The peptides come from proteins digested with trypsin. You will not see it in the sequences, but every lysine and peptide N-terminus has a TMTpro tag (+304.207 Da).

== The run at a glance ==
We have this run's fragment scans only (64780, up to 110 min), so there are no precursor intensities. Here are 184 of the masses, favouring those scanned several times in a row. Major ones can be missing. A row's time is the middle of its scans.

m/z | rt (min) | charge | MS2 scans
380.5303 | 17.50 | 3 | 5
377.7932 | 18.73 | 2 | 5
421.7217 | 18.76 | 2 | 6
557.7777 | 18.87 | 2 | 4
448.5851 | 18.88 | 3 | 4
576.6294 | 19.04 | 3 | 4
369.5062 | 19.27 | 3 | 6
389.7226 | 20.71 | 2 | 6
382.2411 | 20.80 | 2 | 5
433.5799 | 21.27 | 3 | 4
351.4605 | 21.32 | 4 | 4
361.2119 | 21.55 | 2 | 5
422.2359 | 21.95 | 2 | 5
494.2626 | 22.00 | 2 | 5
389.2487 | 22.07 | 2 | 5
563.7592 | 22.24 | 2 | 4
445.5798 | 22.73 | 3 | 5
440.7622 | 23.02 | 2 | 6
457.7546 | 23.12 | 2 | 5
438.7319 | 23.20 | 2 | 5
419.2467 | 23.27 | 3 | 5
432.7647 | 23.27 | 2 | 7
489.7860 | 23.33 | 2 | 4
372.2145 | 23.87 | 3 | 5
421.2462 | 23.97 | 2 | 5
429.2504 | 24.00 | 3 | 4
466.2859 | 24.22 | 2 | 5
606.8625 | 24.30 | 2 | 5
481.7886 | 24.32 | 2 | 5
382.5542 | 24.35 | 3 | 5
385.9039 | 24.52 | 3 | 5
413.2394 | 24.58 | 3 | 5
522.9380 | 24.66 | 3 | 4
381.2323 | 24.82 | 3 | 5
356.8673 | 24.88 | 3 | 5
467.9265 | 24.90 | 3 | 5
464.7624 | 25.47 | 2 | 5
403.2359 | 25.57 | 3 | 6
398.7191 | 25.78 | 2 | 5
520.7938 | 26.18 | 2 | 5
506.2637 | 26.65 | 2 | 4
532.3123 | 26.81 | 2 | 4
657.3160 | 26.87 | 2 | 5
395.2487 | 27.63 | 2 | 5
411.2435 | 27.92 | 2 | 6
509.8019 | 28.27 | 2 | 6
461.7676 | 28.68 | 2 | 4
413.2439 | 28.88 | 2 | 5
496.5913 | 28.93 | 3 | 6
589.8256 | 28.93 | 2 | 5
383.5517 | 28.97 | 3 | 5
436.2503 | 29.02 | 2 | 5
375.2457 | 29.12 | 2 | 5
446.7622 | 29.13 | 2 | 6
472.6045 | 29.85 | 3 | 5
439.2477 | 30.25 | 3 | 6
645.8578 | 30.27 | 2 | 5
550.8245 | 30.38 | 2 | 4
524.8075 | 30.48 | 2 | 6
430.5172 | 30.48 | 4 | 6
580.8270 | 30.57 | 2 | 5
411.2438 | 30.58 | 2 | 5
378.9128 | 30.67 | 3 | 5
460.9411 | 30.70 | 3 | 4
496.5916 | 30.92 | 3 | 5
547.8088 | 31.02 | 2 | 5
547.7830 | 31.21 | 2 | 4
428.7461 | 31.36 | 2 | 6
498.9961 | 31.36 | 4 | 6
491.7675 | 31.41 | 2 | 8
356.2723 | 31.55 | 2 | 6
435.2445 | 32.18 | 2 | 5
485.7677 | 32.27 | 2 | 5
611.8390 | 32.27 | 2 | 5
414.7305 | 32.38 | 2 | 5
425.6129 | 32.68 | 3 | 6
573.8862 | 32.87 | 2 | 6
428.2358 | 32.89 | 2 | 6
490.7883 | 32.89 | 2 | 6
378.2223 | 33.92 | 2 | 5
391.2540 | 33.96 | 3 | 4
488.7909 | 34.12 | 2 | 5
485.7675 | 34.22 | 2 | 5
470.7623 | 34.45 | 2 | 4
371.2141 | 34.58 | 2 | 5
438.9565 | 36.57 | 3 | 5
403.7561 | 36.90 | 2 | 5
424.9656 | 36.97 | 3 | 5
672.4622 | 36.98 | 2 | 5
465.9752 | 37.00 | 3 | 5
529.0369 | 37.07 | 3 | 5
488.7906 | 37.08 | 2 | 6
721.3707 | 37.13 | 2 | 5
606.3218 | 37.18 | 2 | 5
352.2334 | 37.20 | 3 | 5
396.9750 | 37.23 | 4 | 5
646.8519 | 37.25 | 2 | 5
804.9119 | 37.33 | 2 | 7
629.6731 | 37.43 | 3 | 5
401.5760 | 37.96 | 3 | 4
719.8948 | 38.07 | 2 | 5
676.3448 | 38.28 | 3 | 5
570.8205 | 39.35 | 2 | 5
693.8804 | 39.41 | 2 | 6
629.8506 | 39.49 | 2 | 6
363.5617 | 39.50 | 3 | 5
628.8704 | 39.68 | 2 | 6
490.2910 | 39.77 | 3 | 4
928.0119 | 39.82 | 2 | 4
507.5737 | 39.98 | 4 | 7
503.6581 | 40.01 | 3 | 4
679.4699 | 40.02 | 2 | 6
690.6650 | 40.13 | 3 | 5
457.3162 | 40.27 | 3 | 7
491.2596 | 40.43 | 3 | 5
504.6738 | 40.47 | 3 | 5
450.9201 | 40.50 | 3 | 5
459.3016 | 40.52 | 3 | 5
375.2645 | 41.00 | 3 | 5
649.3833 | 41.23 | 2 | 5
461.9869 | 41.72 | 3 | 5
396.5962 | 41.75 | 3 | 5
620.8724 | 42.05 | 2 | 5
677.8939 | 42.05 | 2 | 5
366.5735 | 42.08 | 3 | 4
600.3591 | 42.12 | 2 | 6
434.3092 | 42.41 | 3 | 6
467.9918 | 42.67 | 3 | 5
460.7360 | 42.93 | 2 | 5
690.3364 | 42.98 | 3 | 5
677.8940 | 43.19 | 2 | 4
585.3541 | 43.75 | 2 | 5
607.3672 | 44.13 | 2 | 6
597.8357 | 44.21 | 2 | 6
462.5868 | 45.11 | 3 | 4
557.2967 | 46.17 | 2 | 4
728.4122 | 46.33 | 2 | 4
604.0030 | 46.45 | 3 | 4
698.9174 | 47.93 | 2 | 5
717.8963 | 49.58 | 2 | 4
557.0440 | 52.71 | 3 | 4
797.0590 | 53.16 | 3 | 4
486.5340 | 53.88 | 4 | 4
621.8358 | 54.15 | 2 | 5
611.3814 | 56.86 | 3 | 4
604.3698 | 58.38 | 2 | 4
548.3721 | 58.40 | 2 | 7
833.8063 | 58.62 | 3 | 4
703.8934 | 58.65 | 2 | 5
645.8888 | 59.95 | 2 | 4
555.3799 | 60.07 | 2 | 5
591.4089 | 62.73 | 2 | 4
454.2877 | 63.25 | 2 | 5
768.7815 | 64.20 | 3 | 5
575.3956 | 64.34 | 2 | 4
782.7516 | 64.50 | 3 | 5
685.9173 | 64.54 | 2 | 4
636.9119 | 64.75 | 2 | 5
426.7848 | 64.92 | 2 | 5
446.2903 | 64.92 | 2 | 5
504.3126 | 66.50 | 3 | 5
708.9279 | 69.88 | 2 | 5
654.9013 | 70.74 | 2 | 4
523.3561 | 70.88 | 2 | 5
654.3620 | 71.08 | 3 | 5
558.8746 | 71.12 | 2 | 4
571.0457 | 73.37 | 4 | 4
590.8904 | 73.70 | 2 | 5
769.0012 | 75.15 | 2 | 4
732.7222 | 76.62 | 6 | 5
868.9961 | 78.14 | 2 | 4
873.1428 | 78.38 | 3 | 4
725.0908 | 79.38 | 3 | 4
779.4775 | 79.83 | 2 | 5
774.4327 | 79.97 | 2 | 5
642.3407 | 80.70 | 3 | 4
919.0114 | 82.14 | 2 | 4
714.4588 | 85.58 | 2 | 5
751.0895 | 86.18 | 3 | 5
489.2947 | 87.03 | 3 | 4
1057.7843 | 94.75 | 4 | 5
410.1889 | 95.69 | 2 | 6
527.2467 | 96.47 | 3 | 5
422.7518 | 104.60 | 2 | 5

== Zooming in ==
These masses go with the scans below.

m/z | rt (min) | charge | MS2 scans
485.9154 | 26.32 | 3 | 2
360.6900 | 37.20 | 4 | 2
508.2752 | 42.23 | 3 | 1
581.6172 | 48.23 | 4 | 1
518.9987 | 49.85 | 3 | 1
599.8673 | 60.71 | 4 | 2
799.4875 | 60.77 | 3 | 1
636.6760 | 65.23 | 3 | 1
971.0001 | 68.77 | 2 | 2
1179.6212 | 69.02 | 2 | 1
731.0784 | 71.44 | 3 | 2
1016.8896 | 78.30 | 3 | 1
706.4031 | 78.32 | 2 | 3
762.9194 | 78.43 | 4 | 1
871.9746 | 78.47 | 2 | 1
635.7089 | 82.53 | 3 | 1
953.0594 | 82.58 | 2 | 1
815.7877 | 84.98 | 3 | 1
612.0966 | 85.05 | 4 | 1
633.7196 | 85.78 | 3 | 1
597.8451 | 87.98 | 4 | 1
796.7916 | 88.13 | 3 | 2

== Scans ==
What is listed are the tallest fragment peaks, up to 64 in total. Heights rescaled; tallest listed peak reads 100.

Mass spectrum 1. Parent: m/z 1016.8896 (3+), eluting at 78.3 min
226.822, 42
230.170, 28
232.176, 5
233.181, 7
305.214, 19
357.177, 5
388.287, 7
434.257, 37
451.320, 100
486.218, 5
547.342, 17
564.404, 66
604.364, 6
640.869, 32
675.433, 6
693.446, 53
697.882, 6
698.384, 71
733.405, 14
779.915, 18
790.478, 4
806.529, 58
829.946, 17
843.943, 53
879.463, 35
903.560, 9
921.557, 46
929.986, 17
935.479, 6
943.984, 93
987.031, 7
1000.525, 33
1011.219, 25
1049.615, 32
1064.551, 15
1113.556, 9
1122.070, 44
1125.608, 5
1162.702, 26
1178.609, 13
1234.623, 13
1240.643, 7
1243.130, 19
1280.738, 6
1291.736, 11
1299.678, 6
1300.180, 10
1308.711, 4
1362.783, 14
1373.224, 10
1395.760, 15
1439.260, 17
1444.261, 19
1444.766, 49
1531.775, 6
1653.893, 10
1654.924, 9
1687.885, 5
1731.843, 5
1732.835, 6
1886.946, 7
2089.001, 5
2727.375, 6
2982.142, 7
Matches:
  ELGEKDDYQAELQDLEIK	0.99
Fragment annotation: 451.320 y(1), 564.404 y(2), 693.446 y(3), 806.529 y(4), 921.557 y(5), 1049.615 y(6), 1162.702 y(7), 1291.736 y(8), 1362.783 y(9), 1653.893 y(11), 434.257 b(1), 547.342 b(2), 604.364 b(3), 733.405 b(4), 1280.738 b(6), 640.869 b(6)^2, 1395.760 b(7), 698.384 b(7)^2, 779.915 b(8)^2, 843.943 b(9)^2, 879.463 b(10)^2, 1886.946 b(11), 943.984 b(11)^2, 1000.525 b(12)^2, 1064.551 b(13)^2, 1122.070 b(14)^2, 1178.609 b(15)^2, 1243.130 b(16)^2, 1299.678 b(17)^2, 675.433 y(3)-H2O, 935.479 b(11)-NH3^2, 1113.556 b(14)-NH3^2, 1234.623 b(16)-NH3^2, 1011.219 precursor-NH3^3, 357.177 int(LQD), 486.218 int(ELQD), 305.214 whole tag, 1300.180 b(17)^2 13C

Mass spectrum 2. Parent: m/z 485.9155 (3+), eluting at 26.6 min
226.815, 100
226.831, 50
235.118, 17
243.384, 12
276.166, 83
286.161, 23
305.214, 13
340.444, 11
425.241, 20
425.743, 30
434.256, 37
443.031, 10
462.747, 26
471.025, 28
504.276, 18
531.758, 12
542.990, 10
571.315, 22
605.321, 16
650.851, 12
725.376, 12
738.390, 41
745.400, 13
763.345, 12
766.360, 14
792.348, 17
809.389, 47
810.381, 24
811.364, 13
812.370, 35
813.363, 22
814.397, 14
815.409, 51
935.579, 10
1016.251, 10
Matches:
  EHM(+15.99)PHIDTR	0.99
Fragment annotation: 276.166 y(2), 504.276 y(4), 738.390 y(6), 434.256 b(1), 571.315 b(2), 286.161 b(2)^2, 815.409 b(4), 305.214 whole tag

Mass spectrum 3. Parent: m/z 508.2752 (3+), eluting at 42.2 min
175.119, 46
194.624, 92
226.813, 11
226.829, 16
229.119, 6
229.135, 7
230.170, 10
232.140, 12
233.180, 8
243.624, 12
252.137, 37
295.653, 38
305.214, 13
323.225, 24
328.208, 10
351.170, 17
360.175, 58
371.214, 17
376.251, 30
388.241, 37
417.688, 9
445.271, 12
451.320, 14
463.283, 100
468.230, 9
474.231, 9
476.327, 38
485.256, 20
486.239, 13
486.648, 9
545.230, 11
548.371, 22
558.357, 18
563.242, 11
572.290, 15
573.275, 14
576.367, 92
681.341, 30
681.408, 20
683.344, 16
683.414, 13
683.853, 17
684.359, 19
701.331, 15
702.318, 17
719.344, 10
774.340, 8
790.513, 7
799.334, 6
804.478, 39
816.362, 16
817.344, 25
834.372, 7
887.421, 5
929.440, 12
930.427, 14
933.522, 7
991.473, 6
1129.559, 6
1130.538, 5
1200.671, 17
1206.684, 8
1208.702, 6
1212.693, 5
Matches:
  ASIIDESN(+0.98)GRR	0.99
Fragment annotation: 175.119 y(1), 388.241 y(3), 194.624 y(3)^2, 252.137 y(4)^2, 295.653 y(5)^2, 719.344 y(6), 360.175 y(6)^2, 834.372 y(7), 417.688 y(7)^2, 474.231 y(8)^2, 376.251 b(1), 463.283 b(2), 576.367 b(3), 804.478 b(5), 933.522 b(6), 371.214 y(3)-NH3, 485.256 y(4)-H2O, 486.239 y(4)-NH3, 243.624 y(4)-NH3^2, 572.290 y(5)-H2O, 573.275 y(5)-NH3, 701.331 y(6)-H2O, 702.318 y(6)-NH3, 351.170 y(6)-H2O^2, 816.362 y(7)-H2O, 817.344 y(7)-NH3, 929.440 y(8)-H2O, 930.427 y(8)-NH3, 1129.559 y(10)-H2O, 1130.538 y(10)-NH3, 445.271 b(2)-H2O, 558.357 b(3)-H2O, 548.371 a(3), 229.119 int(ID), 305.214 whole tag

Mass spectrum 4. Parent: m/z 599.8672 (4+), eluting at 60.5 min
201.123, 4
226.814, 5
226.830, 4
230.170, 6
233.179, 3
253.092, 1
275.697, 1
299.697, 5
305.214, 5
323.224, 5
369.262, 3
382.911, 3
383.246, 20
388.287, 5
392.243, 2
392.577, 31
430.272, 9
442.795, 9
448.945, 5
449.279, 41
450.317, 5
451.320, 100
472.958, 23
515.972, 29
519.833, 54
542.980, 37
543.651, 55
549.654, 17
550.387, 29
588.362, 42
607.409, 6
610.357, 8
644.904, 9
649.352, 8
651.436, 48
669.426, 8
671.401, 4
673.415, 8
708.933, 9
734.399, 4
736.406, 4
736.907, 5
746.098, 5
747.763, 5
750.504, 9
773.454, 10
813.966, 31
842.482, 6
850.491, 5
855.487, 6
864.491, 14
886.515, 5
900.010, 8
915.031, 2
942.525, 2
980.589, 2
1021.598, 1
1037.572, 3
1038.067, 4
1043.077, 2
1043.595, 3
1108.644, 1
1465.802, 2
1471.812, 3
Matches:
  KFPGHLGAETVTVK	0.99
Fragment annotation: 451.320 y(1), 550.387 y(2), 275.697 y(2)^2, 651.436 y(3), 750.504 y(4), 980.589 y(6), 1108.644 y(8), 369.262 b(1)^2, 442.795 b(2)^2, 519.833 b(4)^2, 588.362 b(5)^2, 392.577 b(5)^3, 644.904 b(6)^2, 430.272 b(6)^3, 673.415 b(7)^2, 449.279 b(7)^3, 708.933 b(8)^2, 472.958 b(8)^3, 773.454 b(9)^2, 515.972 b(9)^3, 549.654 b(10)^3, 915.031 b(12)-H2O^2, 201.123 int(TV), 305.214 whole tag

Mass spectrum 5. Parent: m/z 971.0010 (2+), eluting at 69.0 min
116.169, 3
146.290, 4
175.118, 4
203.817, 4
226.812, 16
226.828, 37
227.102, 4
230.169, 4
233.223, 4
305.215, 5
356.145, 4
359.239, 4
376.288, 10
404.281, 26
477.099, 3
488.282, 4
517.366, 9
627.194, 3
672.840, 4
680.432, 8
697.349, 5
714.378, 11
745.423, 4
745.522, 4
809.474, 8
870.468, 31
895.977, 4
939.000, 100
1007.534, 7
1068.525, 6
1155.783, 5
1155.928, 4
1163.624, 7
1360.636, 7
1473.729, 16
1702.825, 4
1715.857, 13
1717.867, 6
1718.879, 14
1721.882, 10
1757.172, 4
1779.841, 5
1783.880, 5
Matches:
  VLYEM(+15.99)DGVPEELAR	0.99
Fragment annotation: 175.118 y(1), 359.239 y(3), 488.282 y(4), 714.378 y(6), 870.468 y(8), 404.281 b(1), 517.366 b(2), 680.432 b(3), 809.474 b(4), 697.349 y(6)-NH3, 1068.525 y(10)-CH4SO, 1360.636 y(12)-CH4SO, 1473.729 y(13)-CH4SO, 1007.534 b(6)-CH4SO, 1163.624 b(8)-CH4SO, 376.288 a(1), 939.000 precursor-CH4SO^2, 356.145 int(PEE), 305.215 whole tag

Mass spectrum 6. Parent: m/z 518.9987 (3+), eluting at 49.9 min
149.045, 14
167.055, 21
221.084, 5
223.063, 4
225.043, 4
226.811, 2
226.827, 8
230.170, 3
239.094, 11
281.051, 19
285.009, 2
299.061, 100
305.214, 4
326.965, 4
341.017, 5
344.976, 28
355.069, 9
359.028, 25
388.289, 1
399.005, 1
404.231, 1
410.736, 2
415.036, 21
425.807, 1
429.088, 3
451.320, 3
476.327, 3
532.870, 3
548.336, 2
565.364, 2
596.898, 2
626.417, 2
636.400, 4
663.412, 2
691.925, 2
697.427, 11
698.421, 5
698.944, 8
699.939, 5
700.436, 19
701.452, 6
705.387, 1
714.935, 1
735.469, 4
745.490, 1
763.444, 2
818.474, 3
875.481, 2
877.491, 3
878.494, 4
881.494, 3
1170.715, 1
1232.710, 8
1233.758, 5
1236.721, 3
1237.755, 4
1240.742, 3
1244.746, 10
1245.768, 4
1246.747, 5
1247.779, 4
Matches:
  KLTLQTSR	0.90
Fragment annotation: 705.387 y(6), 818.474 y(7), 425.807 b(2)^2, 476.327 b(3)^2, 532.870 b(4)^2, 596.898 b(5)^2, 305.214 whole tag

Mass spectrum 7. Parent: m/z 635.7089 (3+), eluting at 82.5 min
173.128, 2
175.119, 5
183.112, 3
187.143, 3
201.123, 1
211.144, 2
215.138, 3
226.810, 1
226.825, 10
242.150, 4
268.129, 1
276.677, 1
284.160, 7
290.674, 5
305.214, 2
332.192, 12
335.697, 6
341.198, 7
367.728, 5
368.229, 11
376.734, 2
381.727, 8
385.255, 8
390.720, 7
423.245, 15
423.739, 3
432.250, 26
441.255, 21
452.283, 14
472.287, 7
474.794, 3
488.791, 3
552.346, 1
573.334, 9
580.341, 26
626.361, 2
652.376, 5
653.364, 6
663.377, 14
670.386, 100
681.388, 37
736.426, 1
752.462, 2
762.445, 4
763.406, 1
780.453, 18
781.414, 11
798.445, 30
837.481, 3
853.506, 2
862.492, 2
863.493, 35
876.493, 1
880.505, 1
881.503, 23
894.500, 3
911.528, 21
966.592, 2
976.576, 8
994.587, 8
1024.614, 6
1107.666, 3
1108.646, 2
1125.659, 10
Matches:
  FQTVTLLQPTSPLR	0.99
Fragment annotation: 175.119 y(1), 385.255 y(3), 472.287 y(4), 573.334 y(5), 670.386 y(6), 335.697 y(6)^2, 798.445 y(7), 911.528 y(8), 1024.614 y(9), 1125.659 y(10), 452.283 b(1), 580.341 b(2), 681.388 b(3), 780.453 b(4), 881.503 b(5), 994.587 b(6), 1107.666 b(7), 368.229 y(3)-NH3, 652.376 y(6)-H2O, 653.364 y(6)-NH3, 781.414 y(7)-NH3, 390.720 y(7)-H2O^2, 894.500 y(8)-NH3, 663.377 b(3)-H2O, 762.445 b(4)-H2O, 863.493 b(5)-H2O, 976.576 b(6)-H2O, 552.346 a(2), 752.462 a(4), 853.506 a(5), 966.592 a(6), 173.128 int(TV-CO), 183.112 int(TV-H2O), 187.143 int(TL-CO), 201.123 int(TV), 211.144 int(PL), 215.138 int(TL), 242.150 int(LQ), 305.214 whole tag

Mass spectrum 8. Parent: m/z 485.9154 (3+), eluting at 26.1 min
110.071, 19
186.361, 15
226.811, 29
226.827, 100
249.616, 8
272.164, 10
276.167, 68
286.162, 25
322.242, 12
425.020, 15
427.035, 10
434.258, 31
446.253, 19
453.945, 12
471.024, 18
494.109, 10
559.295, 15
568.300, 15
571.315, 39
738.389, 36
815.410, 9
Same precursor as scan 2. Recurring here: scan 2's b(1), b(2), b(2)^2, b(4), y(2) and y(6).
Matches:
  EHM(+15.99)PHIDTR	0.99
Fragment annotation: 276.167 y(2), 738.389 y(6), 434.258 b(1), 571.315 b(2), 286.162 b(2)^2, 815.410 b(4), 110.071 imm(H)

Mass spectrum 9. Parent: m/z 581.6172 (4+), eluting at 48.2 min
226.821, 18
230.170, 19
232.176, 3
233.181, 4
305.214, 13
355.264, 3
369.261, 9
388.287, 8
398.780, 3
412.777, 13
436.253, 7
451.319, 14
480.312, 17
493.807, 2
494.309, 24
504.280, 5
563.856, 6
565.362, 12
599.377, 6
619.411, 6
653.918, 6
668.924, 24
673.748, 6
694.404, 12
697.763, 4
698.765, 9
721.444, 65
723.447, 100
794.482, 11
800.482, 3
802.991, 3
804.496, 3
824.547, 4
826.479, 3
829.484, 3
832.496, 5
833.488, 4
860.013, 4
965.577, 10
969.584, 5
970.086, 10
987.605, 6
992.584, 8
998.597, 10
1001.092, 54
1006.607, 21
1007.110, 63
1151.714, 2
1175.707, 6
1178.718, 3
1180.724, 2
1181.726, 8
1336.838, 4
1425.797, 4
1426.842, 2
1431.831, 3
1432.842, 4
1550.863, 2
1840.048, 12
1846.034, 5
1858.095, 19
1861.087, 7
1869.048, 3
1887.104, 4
Matches:
  KSYPIKENK	0.99
Fragment annotation: 451.319 y(1), 565.362 y(2), 694.404 y(3), 563.856 y(4)^2, 1336.838 y(6), 668.924 y(6)^2, 369.261 b(1)^2, 824.547 b(2), 412.777 b(2)^2, 987.605 b(3), 494.309 b(3)^2, 599.377 b(5)^2, 1180.724 b(5)-NH3, 305.214 whole tag

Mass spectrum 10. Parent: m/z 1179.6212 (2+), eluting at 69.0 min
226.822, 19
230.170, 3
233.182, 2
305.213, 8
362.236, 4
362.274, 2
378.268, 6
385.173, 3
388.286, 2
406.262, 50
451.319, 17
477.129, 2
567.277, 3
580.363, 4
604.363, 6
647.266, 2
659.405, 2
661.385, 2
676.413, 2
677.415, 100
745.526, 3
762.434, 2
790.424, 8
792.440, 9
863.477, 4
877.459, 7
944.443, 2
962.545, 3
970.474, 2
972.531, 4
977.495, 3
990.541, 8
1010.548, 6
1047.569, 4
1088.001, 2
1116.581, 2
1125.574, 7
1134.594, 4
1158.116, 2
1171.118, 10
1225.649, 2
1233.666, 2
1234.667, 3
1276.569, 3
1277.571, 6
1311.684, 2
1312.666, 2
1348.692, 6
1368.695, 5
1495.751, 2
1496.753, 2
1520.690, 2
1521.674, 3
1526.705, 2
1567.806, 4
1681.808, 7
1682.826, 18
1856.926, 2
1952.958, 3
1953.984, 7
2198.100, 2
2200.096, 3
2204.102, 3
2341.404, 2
Matches:
  TPTGESIGSVDFADPEK	0.99
Fragment annotation: 451.319 y(1), 580.363 y(2), 677.415 y(3), 792.440 y(4), 863.477 y(5), 1010.548 y(6), 1125.574 y(7), 1311.684 y(9), 1368.695 y(10), 406.262 b(1), 604.363 b(3), 661.385 b(4), 790.424 b(5), 877.459 b(6), 990.541 b(7), 1047.569 b(8), 1134.594 b(9), 1233.666 b(10), 1348.692 b(11), 1495.751 b(12), 1681.808 b(14), 659.405 y(3)-H2O, 972.531 b(7)-H2O, 1116.581 b(9)-H2O, 378.268 a(1), 762.434 a(5), 962.545 a(7), 385.173 int(PTGE), 305.213 whole tag, 1234.667 b(10) 13C, 1496.753 b(12) 13C

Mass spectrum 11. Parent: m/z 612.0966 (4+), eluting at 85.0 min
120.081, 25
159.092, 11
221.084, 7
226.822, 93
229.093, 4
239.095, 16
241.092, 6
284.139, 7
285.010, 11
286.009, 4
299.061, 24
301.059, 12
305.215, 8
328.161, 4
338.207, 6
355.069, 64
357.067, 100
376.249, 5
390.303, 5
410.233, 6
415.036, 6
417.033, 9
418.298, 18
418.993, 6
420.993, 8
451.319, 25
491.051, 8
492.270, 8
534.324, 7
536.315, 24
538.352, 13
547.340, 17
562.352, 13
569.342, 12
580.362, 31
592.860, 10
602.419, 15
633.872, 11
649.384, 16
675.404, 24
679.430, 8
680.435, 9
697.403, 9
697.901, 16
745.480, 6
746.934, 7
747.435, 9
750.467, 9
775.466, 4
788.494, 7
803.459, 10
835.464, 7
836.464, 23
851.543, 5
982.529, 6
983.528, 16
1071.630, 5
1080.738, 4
Matches:
  LEQQMNNVLPWLHSK	0.99
Fragment annotation: 451.319 y(1), 538.352 y(2), 338.207 y(3)^2, 788.494 y(4), 1071.630 y(6), 536.315 y(6)^2, 592.860 y(7)^2, 418.298 b(1), 547.340 b(2), 675.404 b(3), 803.459 b(4), 633.872 y(8)-NH3^2, 747.435 y(10)-H2O^2, 390.303 a(1), 775.466 a(4), 328.161 int(NNV), 159.092 imm(W), 305.215 whole tag

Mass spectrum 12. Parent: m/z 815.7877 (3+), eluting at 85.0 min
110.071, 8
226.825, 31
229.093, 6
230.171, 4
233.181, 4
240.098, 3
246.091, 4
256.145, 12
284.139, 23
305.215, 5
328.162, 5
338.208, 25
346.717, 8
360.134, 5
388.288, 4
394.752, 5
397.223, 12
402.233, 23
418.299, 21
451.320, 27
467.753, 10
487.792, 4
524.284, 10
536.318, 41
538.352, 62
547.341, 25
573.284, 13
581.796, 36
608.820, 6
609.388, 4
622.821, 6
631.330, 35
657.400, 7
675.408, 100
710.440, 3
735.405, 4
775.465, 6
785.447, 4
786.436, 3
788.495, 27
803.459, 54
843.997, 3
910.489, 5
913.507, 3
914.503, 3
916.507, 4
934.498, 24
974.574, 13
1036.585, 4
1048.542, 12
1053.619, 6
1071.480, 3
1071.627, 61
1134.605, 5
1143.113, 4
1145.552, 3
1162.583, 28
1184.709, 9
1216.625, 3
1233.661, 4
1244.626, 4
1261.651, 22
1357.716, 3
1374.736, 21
The same neutral mass as scan 11, at another charge and at about the same time. Recurring here: scan 11's b(2), b(4), y(1), y(2), y(3)^2, y(4), y(6) and y(6)^2.
Matches:
  LEQQMNNVLPWLHSK	0.99
Fragment annotation: 451.320 y(1), 538.352 y(2), 338.208 y(3)^2, 788.495 y(4), 394.752 y(4)^2, 974.574 y(5), 487.792 y(5)^2, 1071.627 y(6), 536.318 y(6)^2, 1184.709 y(7), 418.299 b(1), 547.341 b(2), 803.459 b(4), 934.498 b(5), 1048.542 b(6), 1162.583 b(7), 1261.651 b(8), 1374.736 b(9), 657.400 y(3)-H2O, 1053.619 y(6)-H2O, 785.447 b(4)-H2O, 786.436 b(4)-NH3, 1145.552 b(7)-NH3, 1244.626 b(8)-NH3, 1357.716 b(9)-NH3, 775.465 a(4), 1233.661 a(8), 229.093 int(NN), 246.091 int(MN), 256.145 int(PW-CO), 284.139 int(PW), 328.162 int(NNV), 360.134 int(MNN), 397.223 int(LPW), 110.071 imm(H), 305.215 whole tag

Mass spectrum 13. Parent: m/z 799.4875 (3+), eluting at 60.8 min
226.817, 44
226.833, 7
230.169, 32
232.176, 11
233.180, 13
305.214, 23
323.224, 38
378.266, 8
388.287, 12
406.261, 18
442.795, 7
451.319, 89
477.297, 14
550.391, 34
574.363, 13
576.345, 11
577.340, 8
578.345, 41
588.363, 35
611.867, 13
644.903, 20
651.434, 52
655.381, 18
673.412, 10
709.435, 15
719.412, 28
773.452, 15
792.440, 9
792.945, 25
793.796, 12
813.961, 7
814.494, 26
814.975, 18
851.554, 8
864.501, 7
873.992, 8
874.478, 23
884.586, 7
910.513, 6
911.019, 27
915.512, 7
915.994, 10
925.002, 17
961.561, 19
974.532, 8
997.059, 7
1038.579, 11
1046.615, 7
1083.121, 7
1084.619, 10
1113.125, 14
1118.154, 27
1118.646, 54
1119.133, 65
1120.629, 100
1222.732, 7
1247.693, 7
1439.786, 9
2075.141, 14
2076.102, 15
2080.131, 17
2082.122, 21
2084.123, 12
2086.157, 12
The same neutral mass as scan 4, in a different charge state and at about the same time. Shared peaks include scan 4's b(2)^2, b(5)^2, b(6)^2, b(7)^2, b(9)^2, y(1), y(2) and y(3).
Matches:
  KFPGHLGAETVTVK	0.99
Fragment annotation: 451.319 y(1), 550.391 y(2), 651.434 y(3), 851.554 y(5), 884.586 b(2), 442.795 b(2)^2, 588.363 b(5)^2, 644.903 b(6)^2, 673.412 b(7)^2, 773.452 b(9)^2, 814.975 b(10)-H2O^2, 864.501 b(11)-H2O^2, 915.512 b(12)-NH3^2, 305.214 whole tag

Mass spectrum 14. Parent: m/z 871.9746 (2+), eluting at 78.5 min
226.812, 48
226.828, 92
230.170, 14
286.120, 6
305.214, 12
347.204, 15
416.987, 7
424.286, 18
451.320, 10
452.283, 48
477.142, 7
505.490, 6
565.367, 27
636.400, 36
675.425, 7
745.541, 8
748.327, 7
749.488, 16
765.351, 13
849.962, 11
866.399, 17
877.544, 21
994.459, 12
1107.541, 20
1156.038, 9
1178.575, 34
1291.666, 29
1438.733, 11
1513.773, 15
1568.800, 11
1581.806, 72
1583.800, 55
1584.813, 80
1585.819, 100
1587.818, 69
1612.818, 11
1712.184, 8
Matches:
  FLALQTMGTETAR	0.99
Fragment annotation: 347.204 y(3), 765.351 y(7), 866.399 y(8), 994.459 y(9), 1107.541 y(10), 1178.575 y(11), 1291.666 y(12), 452.283 b(1), 565.367 b(2), 636.400 b(3), 749.488 b(4), 877.544 b(5), 748.327 y(7)-NH3, 424.286 a(1), 305.214 whole tag

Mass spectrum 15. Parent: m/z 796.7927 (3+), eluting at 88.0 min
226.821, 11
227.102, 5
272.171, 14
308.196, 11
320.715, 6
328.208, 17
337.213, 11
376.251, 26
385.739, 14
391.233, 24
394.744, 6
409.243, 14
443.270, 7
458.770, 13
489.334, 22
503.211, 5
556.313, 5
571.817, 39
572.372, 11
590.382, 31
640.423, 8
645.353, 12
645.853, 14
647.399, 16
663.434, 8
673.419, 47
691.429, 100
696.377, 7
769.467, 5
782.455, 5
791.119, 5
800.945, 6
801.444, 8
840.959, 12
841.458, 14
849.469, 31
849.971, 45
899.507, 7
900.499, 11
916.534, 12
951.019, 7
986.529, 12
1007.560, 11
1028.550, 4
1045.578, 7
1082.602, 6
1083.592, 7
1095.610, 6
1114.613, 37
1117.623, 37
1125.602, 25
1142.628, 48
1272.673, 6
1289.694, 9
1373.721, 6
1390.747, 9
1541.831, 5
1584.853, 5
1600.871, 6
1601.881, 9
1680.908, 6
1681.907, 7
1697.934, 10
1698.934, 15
Matches:
  ALTTPPLTFPEFEVLRPR	0.99
Fragment annotation: 272.171 y(2), 640.423 y(5), 320.715 y(5)^2, 769.467 y(6), 916.534 y(7), 458.770 y(7)^2, 1045.578 y(8), 1142.628 y(9), 571.817 y(9)^2, 1289.694 y(10), 645.353 y(10)^2, 1390.747 y(11), 1600.871 y(13), 800.945 y(13)^2, 1697.934 y(14), 849.469 y(14)^2, 376.251 b(1), 489.334 b(2), 590.382 b(3), 691.429 b(4), 899.507 y(7)-NH3, 1028.550 y(8)-NH3, 1125.602 y(9)-NH3, 1272.673 y(10)-NH3, 1373.721 y(11)-NH3, 1680.908 y(14)-NH3, 840.959 y(14)-NH3^2, 572.372 b(3)-H2O, 673.419 b(4)-H2O, 1601.881 b(12)-H2O, 663.434 a(4), 791.119 precursor-NH3^3, 227.102 int(PE), 308.196 int(PPL), 409.243 int(TPPL), 503.211 int(PEFE), 556.313 int(PPLTF), 645.853 y(10)^2 13C, 801.444 y(13)^2 13C, 841.458 y(14)-NH3^2 13C, 849.971 y(14)^2 13C, 1681.907 y(14)-NH3 13C, 1698.934 y(14) 13C

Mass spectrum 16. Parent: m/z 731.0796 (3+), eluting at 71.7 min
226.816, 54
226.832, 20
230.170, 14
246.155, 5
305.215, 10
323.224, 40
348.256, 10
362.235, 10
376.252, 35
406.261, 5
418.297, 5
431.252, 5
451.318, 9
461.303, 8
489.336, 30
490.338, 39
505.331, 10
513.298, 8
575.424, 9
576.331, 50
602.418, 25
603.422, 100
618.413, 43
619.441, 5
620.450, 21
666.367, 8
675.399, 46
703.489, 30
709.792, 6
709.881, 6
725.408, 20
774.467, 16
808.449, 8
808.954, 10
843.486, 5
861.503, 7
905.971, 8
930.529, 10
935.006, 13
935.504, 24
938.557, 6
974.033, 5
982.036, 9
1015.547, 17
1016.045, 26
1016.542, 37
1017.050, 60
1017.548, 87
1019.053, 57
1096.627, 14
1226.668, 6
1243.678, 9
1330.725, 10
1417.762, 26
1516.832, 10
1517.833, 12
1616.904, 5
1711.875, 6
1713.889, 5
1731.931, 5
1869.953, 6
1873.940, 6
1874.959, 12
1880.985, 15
Matches: no peptide assigned

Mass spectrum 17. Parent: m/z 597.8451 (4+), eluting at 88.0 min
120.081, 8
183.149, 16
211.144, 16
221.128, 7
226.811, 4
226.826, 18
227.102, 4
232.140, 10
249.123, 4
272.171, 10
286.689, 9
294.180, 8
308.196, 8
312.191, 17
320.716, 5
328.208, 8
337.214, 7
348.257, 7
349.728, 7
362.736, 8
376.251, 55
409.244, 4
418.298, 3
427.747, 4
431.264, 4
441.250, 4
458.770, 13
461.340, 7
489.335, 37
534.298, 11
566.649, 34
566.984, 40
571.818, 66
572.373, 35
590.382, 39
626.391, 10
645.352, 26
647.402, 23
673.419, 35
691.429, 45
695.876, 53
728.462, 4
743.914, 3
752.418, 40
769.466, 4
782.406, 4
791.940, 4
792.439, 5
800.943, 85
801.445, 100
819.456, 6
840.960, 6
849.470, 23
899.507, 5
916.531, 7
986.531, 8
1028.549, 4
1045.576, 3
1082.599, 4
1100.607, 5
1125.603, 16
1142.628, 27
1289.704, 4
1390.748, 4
Same neutral mass as scan 15, in a different charge state and at about the same time. Recurring here: that scan's y(8), y(9), y(9)^2, y(10), y(10)^2, y(11), y(13)^2 and y(14)^2.
Matches:
  ALTTPPLTFPEFEVLRPR	0.99
Fragment annotation: 272.171 y(2), 320.716 y(5)^2, 769.466 y(6), 916.531 y(7), 458.770 y(7)^2, 1045.576 y(8), 1142.628 y(9), 571.818 y(9)^2, 1289.704 y(10), 645.352 y(10)^2, 1390.748 y(11), 695.876 y(11)^2, 752.418 y(12)^2, 800.943 y(13)^2, 534.298 y(13)^3, 849.470 y(14)^2, 566.649 y(14)^3, 376.251 b(1), 489.335 b(2), 590.382 b(3), 691.429 b(4), 899.507 y(7)-NH3, 1028.549 y(8)-NH3, 1125.603 y(9)-NH3, 791.940 y(13)-H2O^2, 840.960 y(14)-NH3^2, 572.373 b(3)-H2O, 673.419 b(4)-H2O, 348.257 a(1), 461.340 a(2), 183.149 int(PL-CO), 211.144 int(PL), 221.128 int(TF-CO), 227.102 int(PE), 249.123 int(TF), 294.180 int(PLT-H2O), 308.196 int(PPL), 312.191 int(PLT), 409.244 int(TPPL), 120.081 imm(F), 566.984 y(14)^3 13C, 792.439 y(13)-H2O^2 13C, 801.445 y(13)^2 13C

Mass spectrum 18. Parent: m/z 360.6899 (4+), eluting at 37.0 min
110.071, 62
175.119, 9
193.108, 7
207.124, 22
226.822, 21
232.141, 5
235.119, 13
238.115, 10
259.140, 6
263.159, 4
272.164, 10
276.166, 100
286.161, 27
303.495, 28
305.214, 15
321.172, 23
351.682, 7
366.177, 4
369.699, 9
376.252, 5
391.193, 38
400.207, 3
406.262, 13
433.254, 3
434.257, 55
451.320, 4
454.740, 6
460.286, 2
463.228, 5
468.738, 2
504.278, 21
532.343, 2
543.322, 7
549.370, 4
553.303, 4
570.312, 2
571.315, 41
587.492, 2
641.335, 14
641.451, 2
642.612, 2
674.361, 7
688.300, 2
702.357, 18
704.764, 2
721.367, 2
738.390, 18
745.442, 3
Against scan 8, this peptide measures about 15.99 Da lighter. Shared peaks include that scan's b(1), b(2), b(2)^2, y(2) and y(6).
Matches:
  EHMPHIDTR	0.99
Fragment annotation: 175.119 y(1), 276.166 y(2), 391.193 y(3), 504.278 y(4), 641.335 y(5), 321.172 y(5)^2, 738.390 y(6), 369.699 y(6)^2, 434.257 b(1), 571.315 b(2), 286.161 b(2)^2, 702.357 b(3), 351.682 b(3)^2, 400.207 b(4)^2, 468.738 b(5)^2, 259.140 y(2)-NH3, 721.367 y(6)-NH3, 553.303 b(2)-H2O, 406.262 a(1), 543.322 a(2), 674.361 a(3), 207.124 int(PH-CO), 235.119 int(PH), 366.177 int(HID), 463.228 int(PHID), 110.071 imm(H), 305.214 whole tag

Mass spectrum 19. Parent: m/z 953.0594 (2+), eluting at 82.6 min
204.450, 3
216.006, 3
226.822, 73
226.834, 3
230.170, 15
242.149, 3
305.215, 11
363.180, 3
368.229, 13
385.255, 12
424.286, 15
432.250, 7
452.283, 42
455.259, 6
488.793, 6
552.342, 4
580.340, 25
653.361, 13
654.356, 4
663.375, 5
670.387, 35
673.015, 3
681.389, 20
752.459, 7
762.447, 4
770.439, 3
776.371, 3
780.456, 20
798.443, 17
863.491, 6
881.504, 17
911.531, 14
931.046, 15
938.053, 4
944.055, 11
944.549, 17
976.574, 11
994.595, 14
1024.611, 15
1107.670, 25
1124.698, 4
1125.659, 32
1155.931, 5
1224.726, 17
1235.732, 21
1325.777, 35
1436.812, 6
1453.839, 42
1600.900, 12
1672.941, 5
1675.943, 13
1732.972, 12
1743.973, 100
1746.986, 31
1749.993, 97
The same neutral mass as scan 7, at another charge and at about the same time. Recurring here: scan 7's b(6), b(7), y(3), y(6), y(7), y(8), y(9) and y(10).
Matches:
  FQTVTLLQPTSPLR	0.99
Fragment annotation: 385.255 y(3), 670.387 y(6), 798.443 y(7), 911.531 y(8), 1024.611 y(9), 1125.659 y(10), 1224.726 y(11), 1325.777 y(12), 1453.839 y(13), 452.283 b(1), 580.340 b(2), 681.389 b(3), 780.456 b(4), 881.504 b(5), 994.595 b(6), 1107.670 b(7), 1235.732 b(8), 368.229 y(3)-NH3, 455.259 y(4)-NH3, 653.361 y(6)-NH3, 1436.812 y(13)-NH3, 663.375 b(3)-H2O, 762.447 b(4)-H2O, 863.491 b(5)-H2O, 976.574 b(6)-H2O, 1600.900 b(12)-NH3, 424.286 a(1), 552.342 a(2), 752.459 a(4), 944.055 precursor-H2O^2, 944.549 precursor-NH3^2, 242.149 int(LQ), 305.215 whole tag

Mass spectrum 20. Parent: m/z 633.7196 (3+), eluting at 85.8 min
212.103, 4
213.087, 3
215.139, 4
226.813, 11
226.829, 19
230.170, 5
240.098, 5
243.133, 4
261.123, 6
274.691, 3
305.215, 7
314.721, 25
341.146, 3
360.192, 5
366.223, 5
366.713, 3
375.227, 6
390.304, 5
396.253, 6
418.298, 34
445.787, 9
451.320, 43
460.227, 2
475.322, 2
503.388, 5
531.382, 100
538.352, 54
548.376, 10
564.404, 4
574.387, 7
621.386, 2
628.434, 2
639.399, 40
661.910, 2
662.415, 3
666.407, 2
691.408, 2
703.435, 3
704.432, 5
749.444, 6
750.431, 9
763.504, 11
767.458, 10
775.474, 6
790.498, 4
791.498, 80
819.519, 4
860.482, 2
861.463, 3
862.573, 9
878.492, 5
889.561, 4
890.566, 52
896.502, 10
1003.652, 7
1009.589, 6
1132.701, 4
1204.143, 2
Matches:
  LIPYVIEQTSK	0.99
Fragment annotation: 451.320 y(1), 538.352 y(2), 639.399 y(3), 767.458 y(4), 896.502 y(5), 1009.589 y(6), 418.298 b(1), 531.382 b(2), 628.434 b(3), 791.498 b(4), 890.566 b(5), 1003.652 b(6), 1132.701 b(7), 621.386 y(3)-H2O, 749.444 y(4)-H2O, 750.431 y(4)-NH3, 375.227 y(4)-H2O^2, 878.492 y(5)-H2O, 390.304 a(1), 503.388 a(2), 763.504 a(4), 862.573 a(5), 215.139 int(IE-CO), 243.133 int(IE), 261.123 int(PY), 360.192 int(PYV), 305.215 whole tag

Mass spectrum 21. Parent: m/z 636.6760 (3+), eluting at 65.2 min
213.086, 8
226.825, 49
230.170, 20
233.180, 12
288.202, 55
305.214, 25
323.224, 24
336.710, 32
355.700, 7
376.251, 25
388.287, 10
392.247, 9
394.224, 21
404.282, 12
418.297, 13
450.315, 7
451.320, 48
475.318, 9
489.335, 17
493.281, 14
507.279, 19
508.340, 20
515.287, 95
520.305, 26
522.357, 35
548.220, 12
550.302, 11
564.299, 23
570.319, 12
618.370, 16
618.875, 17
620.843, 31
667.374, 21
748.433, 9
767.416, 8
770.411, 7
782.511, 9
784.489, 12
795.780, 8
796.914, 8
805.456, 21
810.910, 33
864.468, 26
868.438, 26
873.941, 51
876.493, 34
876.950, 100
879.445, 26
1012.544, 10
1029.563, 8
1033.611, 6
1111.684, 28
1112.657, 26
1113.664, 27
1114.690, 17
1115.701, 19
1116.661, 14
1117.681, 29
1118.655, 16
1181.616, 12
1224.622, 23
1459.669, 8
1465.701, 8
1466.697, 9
Matches:
  SQFPDLEDRVEIR	0.99
Fragment annotation: 288.202 y(2), 336.710 y(5)^2, 394.224 y(6)^2, 1029.563 y(8), 515.287 y(8)^2, 392.247 b(1), 520.305 b(2), 667.374 b(3), 879.445 b(5), 810.910 b(11)^2, 770.411 y(6)-NH3, 1012.544 y(8)-NH3, 1224.622 y(10)-NH3, 305.214 whole tag

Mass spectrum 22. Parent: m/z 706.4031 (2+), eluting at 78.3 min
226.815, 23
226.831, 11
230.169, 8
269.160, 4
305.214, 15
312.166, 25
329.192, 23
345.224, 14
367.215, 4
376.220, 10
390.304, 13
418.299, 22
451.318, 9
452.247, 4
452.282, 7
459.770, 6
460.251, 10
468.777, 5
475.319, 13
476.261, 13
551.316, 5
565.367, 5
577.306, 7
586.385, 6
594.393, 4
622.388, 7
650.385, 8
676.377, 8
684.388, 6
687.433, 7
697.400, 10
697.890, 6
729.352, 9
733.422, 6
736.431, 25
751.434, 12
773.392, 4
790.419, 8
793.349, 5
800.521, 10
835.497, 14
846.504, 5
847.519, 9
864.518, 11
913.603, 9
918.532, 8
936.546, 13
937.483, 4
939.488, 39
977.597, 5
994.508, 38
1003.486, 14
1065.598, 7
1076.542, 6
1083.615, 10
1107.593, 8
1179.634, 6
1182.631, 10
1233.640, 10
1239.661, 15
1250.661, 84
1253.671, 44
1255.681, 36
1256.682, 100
Matches:
  IGFNVTFPGR	0.99
Fragment annotation: 329.192 y(3), 476.261 y(4), 577.306 y(5), 676.377 y(6), 790.419 y(7), 937.483 y(8), 994.508 y(9), 418.299 b(1), 475.319 b(2), 622.388 b(3), 736.431 b(4), 835.497 b(5), 936.546 b(6), 1083.615 b(7), 312.166 y(3)-NH3, 773.392 y(7)-NH3, 918.532 b(6)-H2O, 1065.598 b(7)-H2O, 390.304 a(1), 594.393 a(3), 697.400 precursor-H2O^2, 697.890 precursor-NH3^2, 305.214 whole tag
Further peaks fit a co-eluting peptide: M(+15.99)VVTLIHPIAM(+15.99)DDGLR, 3+, precursor 706.38. Ions: 345.224 y(3), 460.251 y(4), 551.316 b(2), 650.385 b(3), 751.434 b(4), 793.349 y(7), 864.518 b(5), 977.597 b(6), 1003.486 y(9)

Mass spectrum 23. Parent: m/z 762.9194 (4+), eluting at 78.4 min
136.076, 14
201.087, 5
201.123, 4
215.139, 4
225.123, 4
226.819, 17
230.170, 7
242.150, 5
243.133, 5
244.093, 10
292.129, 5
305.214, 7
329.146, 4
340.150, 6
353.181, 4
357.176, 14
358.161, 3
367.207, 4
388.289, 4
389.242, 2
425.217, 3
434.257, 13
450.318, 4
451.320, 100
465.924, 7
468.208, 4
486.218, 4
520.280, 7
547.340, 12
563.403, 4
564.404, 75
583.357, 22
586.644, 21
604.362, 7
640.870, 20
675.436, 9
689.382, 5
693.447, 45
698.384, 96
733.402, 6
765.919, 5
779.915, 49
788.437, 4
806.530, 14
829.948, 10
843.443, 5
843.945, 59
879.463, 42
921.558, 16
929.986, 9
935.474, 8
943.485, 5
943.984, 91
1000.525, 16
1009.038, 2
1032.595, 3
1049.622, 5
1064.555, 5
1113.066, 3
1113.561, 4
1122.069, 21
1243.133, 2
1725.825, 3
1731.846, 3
Same neutral mass as scan 1, in a different charge state and at about the same time. The peaks in common include that scan's b(14)^2, b(16)^2, y(1), y(2), y(3), y(4), y(5) and y(6).
Matches:
  ELGEKDDYQAELQDLEIK	0.99
Fragment annotation: 451.320 y(1), 564.404 y(2), 693.447 y(3), 806.530 y(4), 921.558 y(5), 1049.622 y(6), 434.257 b(1), 547.340 b(2), 604.362 b(3), 733.402 b(4), 583.357 b(5)^2, 640.870 b(6)^2, 698.384 b(7)^2, 779.915 b(8)^2, 843.945 b(9)^2, 879.463 b(10)^2, 943.984 b(11)^2, 1000.525 b(12)^2, 1064.555 b(13)^2, 1122.069 b(14)^2, 1243.133 b(16)^2, 675.436 y(3)-H2O, 1032.595 y(6)-NH3, 689.382 b(7)-H2O^2, 935.474 b(11)-NH3^2, 1113.066 b(14)-H2O^2, 1113.561 b(14)-NH3^2, 201.087 int(AE), 215.139 int(EL-CO), 225.123 int(EL-H2O), 242.150 int(LQ), 243.133 int(EL), 244.093 int(QD), 292.129 int(YQ), 329.146 int(QAE), 340.150 int(DLE-H2O), 357.176 int(LQD), 358.161 int(DLE), 486.218 int(ELQD), 136.076 imm(Y), 305.214 whole tag

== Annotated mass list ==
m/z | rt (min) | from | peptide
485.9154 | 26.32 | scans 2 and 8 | EHM(+15.99)PHIDTR
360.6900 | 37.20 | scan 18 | EHMPHIDTR
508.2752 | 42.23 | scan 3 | ASIIDESN(+0.98)GRR
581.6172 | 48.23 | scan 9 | KSYPIKENK
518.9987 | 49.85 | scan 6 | KLTLQTSR
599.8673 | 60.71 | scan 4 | KFPGHLGAETVTVK
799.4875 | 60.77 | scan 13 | KFPGHLGAETVTVK
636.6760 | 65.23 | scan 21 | SQFPDLEDRVEIR
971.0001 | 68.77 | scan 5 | VLYEM(+15.99)DGVPEELAR
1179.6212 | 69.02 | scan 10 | TPTGESIGSVDFADPEK
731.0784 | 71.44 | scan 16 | unlabelled
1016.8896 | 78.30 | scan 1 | ELGEKDDYQAELQDLEIK
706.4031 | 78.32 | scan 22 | IGFNVTFPGR
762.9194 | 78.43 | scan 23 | ELGEKDDYQAELQDLEIK
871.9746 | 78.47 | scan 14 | FLALQTMGTETAR
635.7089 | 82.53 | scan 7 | FQTVTLLQPTSPLR
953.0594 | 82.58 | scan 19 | FQTVTLLQPTSPLR
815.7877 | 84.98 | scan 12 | LEQQMNNVLPWLHSK
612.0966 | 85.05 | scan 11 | LEQQMNNVLPWLHSK
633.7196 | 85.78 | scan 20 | LIPYVIEQTSK
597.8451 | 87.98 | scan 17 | ALTTPPLTFPEFEVLRPR
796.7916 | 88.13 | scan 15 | ALTTPPLTFPEFEVLRPR